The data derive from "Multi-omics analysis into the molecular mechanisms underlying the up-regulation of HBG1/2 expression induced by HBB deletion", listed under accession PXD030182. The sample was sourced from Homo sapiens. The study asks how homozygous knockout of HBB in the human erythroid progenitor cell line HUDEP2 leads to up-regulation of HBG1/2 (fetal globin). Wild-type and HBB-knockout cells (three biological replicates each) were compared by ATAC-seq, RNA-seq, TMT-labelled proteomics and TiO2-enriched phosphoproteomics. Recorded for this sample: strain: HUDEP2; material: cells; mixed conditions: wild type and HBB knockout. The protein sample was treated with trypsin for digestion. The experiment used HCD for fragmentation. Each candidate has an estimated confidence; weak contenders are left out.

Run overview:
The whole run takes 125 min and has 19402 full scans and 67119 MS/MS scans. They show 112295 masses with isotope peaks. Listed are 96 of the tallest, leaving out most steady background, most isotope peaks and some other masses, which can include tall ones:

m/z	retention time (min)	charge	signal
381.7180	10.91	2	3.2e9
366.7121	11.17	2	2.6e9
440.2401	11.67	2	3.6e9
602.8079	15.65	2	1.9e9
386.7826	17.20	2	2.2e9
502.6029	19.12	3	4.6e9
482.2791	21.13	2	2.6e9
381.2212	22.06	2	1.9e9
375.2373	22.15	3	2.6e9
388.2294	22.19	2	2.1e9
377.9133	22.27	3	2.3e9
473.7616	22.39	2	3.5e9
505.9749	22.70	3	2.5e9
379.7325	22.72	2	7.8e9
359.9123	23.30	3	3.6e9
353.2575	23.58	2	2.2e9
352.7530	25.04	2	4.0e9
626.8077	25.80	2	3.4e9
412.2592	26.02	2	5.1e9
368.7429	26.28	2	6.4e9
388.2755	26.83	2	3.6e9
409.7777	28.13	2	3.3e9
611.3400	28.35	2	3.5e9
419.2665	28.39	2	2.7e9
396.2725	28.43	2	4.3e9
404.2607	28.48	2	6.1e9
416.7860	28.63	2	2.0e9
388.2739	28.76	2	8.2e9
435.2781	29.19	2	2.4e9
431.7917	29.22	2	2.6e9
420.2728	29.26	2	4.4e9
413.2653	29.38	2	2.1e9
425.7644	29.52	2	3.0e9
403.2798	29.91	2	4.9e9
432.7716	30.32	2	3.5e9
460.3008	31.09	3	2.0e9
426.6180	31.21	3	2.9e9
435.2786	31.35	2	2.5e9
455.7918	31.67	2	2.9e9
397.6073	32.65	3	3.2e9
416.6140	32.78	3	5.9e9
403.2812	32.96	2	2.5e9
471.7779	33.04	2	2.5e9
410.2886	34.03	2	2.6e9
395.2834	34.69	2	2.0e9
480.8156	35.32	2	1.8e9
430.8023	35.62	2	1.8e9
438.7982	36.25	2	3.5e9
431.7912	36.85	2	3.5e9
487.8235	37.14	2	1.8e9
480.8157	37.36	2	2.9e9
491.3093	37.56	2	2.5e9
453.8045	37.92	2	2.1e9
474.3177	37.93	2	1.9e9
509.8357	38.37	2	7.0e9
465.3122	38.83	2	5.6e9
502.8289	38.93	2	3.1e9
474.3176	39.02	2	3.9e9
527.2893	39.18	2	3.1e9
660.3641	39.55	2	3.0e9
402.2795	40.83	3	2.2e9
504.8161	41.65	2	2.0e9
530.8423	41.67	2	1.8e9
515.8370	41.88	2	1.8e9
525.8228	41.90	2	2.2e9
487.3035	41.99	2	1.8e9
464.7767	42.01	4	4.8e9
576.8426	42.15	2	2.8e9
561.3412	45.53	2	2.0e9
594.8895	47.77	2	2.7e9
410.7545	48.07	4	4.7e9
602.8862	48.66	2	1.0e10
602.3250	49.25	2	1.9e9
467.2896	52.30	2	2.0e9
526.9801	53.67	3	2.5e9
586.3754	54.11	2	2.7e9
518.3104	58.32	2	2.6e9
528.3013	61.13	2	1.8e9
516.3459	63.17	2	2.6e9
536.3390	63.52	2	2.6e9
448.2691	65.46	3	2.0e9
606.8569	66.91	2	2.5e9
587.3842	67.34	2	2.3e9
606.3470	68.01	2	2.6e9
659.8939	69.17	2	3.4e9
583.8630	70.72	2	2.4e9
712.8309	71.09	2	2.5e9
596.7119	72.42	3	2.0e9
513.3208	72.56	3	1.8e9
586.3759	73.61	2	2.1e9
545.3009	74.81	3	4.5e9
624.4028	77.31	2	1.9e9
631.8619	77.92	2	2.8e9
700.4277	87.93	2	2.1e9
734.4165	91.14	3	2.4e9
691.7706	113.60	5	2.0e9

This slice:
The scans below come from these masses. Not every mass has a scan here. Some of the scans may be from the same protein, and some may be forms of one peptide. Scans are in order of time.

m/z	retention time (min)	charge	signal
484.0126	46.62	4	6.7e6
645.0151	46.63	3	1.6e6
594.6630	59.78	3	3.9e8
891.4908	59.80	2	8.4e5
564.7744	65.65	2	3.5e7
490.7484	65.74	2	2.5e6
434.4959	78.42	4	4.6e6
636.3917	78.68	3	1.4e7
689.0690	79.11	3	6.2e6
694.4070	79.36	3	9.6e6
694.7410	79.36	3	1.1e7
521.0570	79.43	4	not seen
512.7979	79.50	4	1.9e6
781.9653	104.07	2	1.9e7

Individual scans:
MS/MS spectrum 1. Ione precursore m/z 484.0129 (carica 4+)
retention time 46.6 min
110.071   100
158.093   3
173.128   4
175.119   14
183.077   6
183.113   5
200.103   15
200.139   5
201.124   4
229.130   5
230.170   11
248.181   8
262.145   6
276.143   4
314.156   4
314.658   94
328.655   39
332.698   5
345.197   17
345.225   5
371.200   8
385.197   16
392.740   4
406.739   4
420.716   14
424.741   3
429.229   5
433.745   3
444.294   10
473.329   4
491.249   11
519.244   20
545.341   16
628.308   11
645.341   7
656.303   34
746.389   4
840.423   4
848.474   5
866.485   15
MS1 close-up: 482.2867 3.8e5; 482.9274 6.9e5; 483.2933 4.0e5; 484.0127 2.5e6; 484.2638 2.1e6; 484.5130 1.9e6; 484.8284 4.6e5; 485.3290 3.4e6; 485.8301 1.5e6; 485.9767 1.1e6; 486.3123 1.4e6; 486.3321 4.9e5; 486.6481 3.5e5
Peaks accounted for:
110.071 imm(H)
158.093 y1-NH3
173.128 TV-CO internal
175.119 y1
183.113 TV-H2O internal
200.103 AQ internal
201.124 TV internal
229.130 y2-NH3
230.170 cleaved tag
328.655 b3^2+
332.698 y6-H2O^2+
345.197 b1
345.225 y3
385.197 b4^2+
420.716 b5^2+
424.741 y8-H2O^2+
433.745 y8^2+
444.294 y4
491.249 a2
519.244 b2
545.341 y5
628.308 a3
656.303 b3
840.423 b5
848.474 y8-H2O
866.485 y8
Possible identities:
#1 [+229.1629]-DC[+71.0371]HLAQVPSHTVVAR: probable
From: Serotransferrin (TF, P02787)

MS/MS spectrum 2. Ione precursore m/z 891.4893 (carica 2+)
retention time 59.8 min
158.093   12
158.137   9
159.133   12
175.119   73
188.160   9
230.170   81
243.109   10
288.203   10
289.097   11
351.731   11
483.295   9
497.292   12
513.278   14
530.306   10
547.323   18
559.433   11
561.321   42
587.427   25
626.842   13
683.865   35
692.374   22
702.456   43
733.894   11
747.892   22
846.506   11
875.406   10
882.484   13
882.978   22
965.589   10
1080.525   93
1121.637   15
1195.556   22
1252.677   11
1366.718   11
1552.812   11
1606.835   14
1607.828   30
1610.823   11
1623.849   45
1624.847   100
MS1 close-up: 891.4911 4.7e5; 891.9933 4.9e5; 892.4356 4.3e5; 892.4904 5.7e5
Peaks accounted for:
158.093 y1-NH3
175.119 y1
230.170 cleaved tag
243.109 NQ internal
288.203 y2
497.292 b5^2+
513.278 y4-NH3
530.306 y4
559.433 a1
561.321 b6^2+
587.427 b1
626.842 b7^2+
683.865 b8^2+
702.456 b2
747.892 b9^2+
846.506 b4
882.484 p-H2O^2+
882.978 p-NH3^2+
1080.525 y9
1121.637 b6
1195.556 y10
1252.677 b7
1366.718 b8
Possible identities:
#1 (+229.16)-K(+229.16)DSGFQMNQLR: secure
From: Serotransferrin (TF, P02787)

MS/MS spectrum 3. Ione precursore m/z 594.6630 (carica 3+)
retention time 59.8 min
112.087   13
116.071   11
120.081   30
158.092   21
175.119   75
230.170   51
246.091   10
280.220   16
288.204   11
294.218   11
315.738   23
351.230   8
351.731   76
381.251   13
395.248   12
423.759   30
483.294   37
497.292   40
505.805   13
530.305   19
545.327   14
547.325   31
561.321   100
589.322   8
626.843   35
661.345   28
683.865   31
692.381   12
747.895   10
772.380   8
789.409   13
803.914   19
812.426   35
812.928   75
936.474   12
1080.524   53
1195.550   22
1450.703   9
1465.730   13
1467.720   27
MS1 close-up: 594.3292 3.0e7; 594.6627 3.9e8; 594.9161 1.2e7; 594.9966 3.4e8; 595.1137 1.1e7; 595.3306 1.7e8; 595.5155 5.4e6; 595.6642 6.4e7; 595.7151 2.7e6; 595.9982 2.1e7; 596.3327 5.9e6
Same neutral mass as scan 2, at another charge and at about the same time. The peaks in common include scan 2's b7^2+, b8^2+, b9^2+, y1, y2, y4, y9 and y10.
Peaks accounted for:
112.087 imm(R-NH3)
120.081 imm(F)
158.092 y1-NH3
175.119 y1
230.170 cleaved tag
246.091 MN internal
288.204 y2
294.218 b1^2+
351.731 b2^2+
395.248 b3^2+
423.759 b4^2+
497.292 b5^2+
530.305 y4
561.321 b6^2+
626.843 b7^2+
661.345 y5
683.865 b8^2+
747.895 b9^2+
772.380 y6-NH3
789.409 y6
936.474 y7
1080.524 y9
1195.550 y10
Possible identities:
#1 (+229.16)-K(+229.16)DSGFQMNQLR: secure
From: Serotransferrin (TF, P02787)

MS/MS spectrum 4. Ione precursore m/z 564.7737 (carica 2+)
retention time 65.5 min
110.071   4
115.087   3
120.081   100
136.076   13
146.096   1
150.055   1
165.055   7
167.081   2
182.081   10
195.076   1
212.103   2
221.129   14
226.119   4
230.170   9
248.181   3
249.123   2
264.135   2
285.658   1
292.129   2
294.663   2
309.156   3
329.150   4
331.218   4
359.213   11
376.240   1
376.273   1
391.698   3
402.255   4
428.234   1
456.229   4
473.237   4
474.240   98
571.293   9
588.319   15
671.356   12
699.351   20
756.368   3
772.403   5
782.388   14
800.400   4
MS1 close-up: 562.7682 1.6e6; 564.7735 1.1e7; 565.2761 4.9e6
Peaks accounted for:
120.081 imm(F)
136.076 imm(Y)
182.081 y1
221.129 TF-CO internal
226.119 PQ internal
230.170 cleaved tag
249.123 TF internal
329.150 y2
331.218 a1
359.213 b1
456.229 b2-H2O
474.240 b2
571.293 b3
671.356 a4
699.351 b4
772.403 a5
782.388 b5-H2O
800.400 b5
Possible identities:
#1 (+229.16)-EDPQTFY: secure
From: Serotransferrin (TF, P02787)

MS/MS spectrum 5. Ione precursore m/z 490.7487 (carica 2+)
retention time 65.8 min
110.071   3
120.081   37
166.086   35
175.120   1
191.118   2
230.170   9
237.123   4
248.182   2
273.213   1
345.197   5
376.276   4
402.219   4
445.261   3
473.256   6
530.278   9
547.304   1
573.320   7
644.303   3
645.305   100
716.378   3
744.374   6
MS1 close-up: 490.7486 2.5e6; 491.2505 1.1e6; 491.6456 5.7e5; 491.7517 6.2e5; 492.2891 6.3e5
Peaks accounted for:
120.081 imm(F)
166.086 y1
230.170 cleaved tag
237.123 y2
345.197 b1
402.219 b2
445.261 a3
473.256 b3
530.278 b4
645.305 b5
716.378 a6
744.374 b6
Possible identities:
#1 (+229.16)-DGAGDVAF: secure
From: Serotransferrin (TF, P02787) (or a close relative)

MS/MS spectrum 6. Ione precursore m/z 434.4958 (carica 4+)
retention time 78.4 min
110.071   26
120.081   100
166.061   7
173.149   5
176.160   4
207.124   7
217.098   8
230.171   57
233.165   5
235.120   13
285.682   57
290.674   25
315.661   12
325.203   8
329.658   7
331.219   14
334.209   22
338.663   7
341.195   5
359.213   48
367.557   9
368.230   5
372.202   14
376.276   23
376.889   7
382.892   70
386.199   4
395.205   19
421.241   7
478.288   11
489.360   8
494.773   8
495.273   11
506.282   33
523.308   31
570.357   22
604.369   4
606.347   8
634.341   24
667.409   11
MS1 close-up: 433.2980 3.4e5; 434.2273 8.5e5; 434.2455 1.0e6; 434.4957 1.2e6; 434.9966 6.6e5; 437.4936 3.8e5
Peaks accounted for:
110.071 imm(H)
120.081 imm(F)
207.124 PH-CO internal
230.171 cleaved tag
235.120 PH internal
285.682 y3^2+
331.219 a1
334.209 y4^2+
359.213 b1
376.276 y1
421.241 y6^2+
478.288 a2
494.773 y7^2+
506.282 b2
570.357 y3
606.347 a3
634.341 b3
667.409 y4
Possible identities:
#1 (+229.16)-EFQLFSSPHGK(+229.16): secure
From: Serotransferrin (TF, P02787)

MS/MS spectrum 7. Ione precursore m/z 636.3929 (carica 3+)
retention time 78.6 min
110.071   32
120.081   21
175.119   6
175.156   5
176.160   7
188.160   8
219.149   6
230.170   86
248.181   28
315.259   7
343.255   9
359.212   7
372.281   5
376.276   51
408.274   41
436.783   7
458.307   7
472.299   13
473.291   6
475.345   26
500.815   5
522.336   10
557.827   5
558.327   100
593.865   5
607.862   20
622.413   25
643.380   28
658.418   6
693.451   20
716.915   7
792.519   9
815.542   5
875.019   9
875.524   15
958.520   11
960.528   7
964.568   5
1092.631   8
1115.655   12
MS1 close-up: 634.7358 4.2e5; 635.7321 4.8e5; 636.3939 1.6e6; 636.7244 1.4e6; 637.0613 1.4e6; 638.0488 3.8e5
Peaks accounted for:
120.081 imm(F)
230.170 cleaved tag
315.259 a1
343.255 b1
376.276 y1
408.274 b3^2+
436.783 b4^2+
472.299 b5^2+
473.291 K(+229.16)D internal
475.345 y2
500.815 b6^2+
558.327 b7^2+
607.862 b8^2+
622.413 y3
643.380 b9^2+
693.451 y4
716.915 b10^2+
792.519 y5
815.542 b3
964.568 y7
1092.631 y9
1115.655 b7
Possible identities:
#1 (+229.16)-LK(+229.16)DGAGDVAFVK(+229.16): secure
From: Serotransferrin (TF, P02787)

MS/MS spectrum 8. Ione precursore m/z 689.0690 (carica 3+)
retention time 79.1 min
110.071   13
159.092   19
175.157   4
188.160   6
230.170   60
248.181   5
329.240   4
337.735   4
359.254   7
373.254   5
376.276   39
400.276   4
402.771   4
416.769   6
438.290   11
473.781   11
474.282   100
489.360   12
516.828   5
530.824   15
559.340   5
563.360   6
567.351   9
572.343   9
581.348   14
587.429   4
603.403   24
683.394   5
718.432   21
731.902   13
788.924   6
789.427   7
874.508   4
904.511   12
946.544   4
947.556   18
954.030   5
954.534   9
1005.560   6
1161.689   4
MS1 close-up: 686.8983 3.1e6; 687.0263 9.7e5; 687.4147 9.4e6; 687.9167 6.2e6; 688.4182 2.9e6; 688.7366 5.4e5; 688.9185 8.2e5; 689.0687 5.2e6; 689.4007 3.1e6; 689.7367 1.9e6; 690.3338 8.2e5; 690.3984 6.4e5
Peaks accounted for:
159.092 imm(W)
230.170 cleaved tag
337.735 b2^2+
373.254 b3^2+
376.276 y1
416.769 b4^2+
474.282 b5^2+
489.360 y2
530.824 b6^2+
572.343 b7-H2O^2+
581.348 b7^2+
587.429 b1
603.403 y3
683.394 p-NH3^3+
718.432 y4
731.902 b9^2+
788.924 b10^2+
789.427 b10^2+ isotope
904.511 y5
947.556 b5
1005.560 y6
1161.689 b7
Possible identities:
#1 (+229.16)-K(+229.16)SASDLTWDNLK(+229.16): secure
From: Serotransferrin (TF, P02787)

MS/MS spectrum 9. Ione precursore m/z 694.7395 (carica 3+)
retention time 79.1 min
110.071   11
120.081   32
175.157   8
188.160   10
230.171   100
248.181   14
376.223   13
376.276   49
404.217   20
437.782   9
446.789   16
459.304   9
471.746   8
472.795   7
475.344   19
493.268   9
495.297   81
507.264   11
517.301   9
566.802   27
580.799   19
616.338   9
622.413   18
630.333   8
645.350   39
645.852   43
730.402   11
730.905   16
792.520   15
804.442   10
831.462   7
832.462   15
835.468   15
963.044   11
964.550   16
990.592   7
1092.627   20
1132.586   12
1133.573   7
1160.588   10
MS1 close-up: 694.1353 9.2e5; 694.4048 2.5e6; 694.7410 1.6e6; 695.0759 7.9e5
Peaks accounted for:
120.081 imm(F)
230.171 cleaved tag
376.223 a1
376.276 y1
404.217 b1
437.782 b3^2+
475.344 y2
495.297 b4^2+
517.301 b2
622.413 y3
645.350 b8^2+
645.852 b8^2+ isotope
730.402 b10^2+
730.905 b10^2+ isotope
792.520 y5
1092.627 y9
Possible identities:
#1 [+229.1629]-C[+71.0371]LK[+229.1629]DGAGDVAFVK[+229.1629] via the M+1 peak: probable
From: Serotransferrin (TF, P02787)

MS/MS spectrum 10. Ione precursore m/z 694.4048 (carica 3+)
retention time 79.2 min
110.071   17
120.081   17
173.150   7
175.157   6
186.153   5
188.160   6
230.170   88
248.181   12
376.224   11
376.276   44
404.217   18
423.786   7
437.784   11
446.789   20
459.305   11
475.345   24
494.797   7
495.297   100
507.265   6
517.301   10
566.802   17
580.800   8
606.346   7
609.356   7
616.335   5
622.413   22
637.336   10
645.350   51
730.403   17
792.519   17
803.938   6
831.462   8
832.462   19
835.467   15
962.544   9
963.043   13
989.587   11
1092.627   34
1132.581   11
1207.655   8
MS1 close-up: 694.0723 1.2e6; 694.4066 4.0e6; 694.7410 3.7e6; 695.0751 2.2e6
Against scan 7, this peptide measures about 174.04 Da heavier. Shared peaks include scan 7's y1, y2, y3, y5 and y9. Moved by the same mass, divided by the ion's charge: scan 7's b1 to 517.301 (b2 here), b3 to 989.587 (b4 here), b3^2+ to 495.297 (b4^2+ here), b7^2+ to 645.350 (b8^2+ here), b9^2+ to 730.403 (b10^2+ here).
Peaks accounted for:
120.081 imm(F)
230.170 cleaved tag
376.224 a1
376.276 y1
404.217 b1
437.784 b3^2+
475.345 y2
495.297 b4^2+
517.301 b2
622.413 y3
645.350 b8^2+
730.403 b10^2+
792.519 y5
803.938 b11^2+
989.587 b4
1092.627 y9
1207.655 y10
Possible identities:
#1 [+229.1629]-C[+71.0371]LK[+229.1629]DGAGDVAFVK[+229.1629]: probable
From: Serotransferrin (TF, P02787)

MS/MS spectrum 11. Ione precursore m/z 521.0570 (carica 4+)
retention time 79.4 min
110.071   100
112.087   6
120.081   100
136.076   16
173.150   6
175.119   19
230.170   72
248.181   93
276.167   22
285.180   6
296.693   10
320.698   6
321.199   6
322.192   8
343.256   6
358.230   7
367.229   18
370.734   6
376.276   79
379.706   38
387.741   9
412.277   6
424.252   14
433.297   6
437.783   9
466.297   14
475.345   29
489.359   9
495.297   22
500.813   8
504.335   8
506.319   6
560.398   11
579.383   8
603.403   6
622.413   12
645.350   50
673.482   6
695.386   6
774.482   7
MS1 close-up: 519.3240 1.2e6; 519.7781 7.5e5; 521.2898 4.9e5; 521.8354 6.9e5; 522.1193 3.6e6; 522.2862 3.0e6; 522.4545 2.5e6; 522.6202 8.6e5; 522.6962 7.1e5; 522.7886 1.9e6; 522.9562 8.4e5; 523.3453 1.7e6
The same neutral mass as scan 10, at another charge and at about the same time. Shared peaks include scan 10's b3^2+, b4^2+, b8^2+, y1, y2 and y3.
Peaks accounted for:
120.081 imm(F)
230.170 cleaved tag
376.276 y1
437.783 b3^2+
475.345 y2
495.297 b4^2+
622.413 y3
645.350 b8^2+
Possible identities:
#1 [+229.1629]-C[+71.0371]LK[+229.1629]DGAGDVAFVK[+229.1629]: probable
From: Serotransferrin (TF, P02787)

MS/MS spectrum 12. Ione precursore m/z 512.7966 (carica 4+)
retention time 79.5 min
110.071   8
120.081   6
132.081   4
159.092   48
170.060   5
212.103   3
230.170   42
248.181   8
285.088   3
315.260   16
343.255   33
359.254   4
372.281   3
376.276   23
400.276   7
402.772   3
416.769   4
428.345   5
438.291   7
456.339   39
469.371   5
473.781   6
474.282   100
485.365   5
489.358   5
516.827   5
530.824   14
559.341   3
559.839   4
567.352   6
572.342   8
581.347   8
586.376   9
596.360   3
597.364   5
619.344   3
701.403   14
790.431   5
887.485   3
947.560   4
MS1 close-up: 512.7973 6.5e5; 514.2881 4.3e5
Against scan 8, the neutral mass is about 17.03 Da lighter. Recurring here: scan 8's b4^2+, b5, b5^2+, b6^2+, b7^2+, y1 and y2. Moved by the same mass: that scan's y3 to 586.376, y4 to 701.403, y5 to 887.485.
Peaks accounted for:
159.092 imm(W)
230.170 cleaved tag
359.254 y1-NH3
376.276 y1
416.769 b4^2+
474.282 b5^2+
489.358 y2
530.824 b6^2+
572.342 b7-H2O^2+
581.347 b7^2+
586.376 y3
701.403 y4
887.485 y5
947.560 b5
Possible identities:
#1 (+229.16)-K(+229.16)SASDLTWDN(-17.03)LK(+229.16): favoured
From: Serotransferrin (TF, P02787), if the peptide is right

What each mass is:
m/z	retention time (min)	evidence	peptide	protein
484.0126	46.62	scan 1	[+229.1629]-DC[+71.0371]HLAQVPSHTVVAR	TF
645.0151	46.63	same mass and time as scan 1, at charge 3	[+229.1629]-DC[+71.0371]HLAQVPSHTVVAR	TF
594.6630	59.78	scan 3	(+229.16)-K(+229.16)DSGFQMNQLR	TF
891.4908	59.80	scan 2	(+229.16)-K(+229.16)DSGFQMNQLR	TF
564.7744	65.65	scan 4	(+229.16)-EDPQTFY	TF
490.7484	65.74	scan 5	(+229.16)-DGAGDVAF	TF (or a close relative)
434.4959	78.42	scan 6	(+229.16)-EFQLFSSPHGK(+229.16)	TF
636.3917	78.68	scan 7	(+229.16)-LK(+229.16)DGAGDVAFVK(+229.16)	TF
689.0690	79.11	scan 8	(+229.16)-K(+229.16)SASDLTWDNLK(+229.16)	TF
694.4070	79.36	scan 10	[+229.1629]-C[+71.0371]LK[+229.1629]DGAGDVAFVK[+229.1629]	TF
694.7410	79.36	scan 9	[+229.1629]-C[+71.0371]LK[+229.1629]DGAGDVAFVK[+229.1629] via the M+1 peak	TF
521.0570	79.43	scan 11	[+229.1629]-C[+71.0371]LK[+229.1629]DGAGDVAFVK[+229.1629]	TF
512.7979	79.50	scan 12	(+229.16)-K(+229.16)SASDLTWDN(-17.03)LK(+229.16) (uncertain)	TF, if the peptide is right
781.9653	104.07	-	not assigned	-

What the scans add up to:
- Scans 1, 2, 3, 4, 5, 6, 7, 8, 9, 10 and 11: 8 peptides of Serotransferrin (TF, P02787). These scans cover residues 108-114, 122-132, 213-225, 259-273, 300-310 and 453-464 of its 698 residues. 1 of the peptides could also come from a close relative. Scan 12 may belong here too.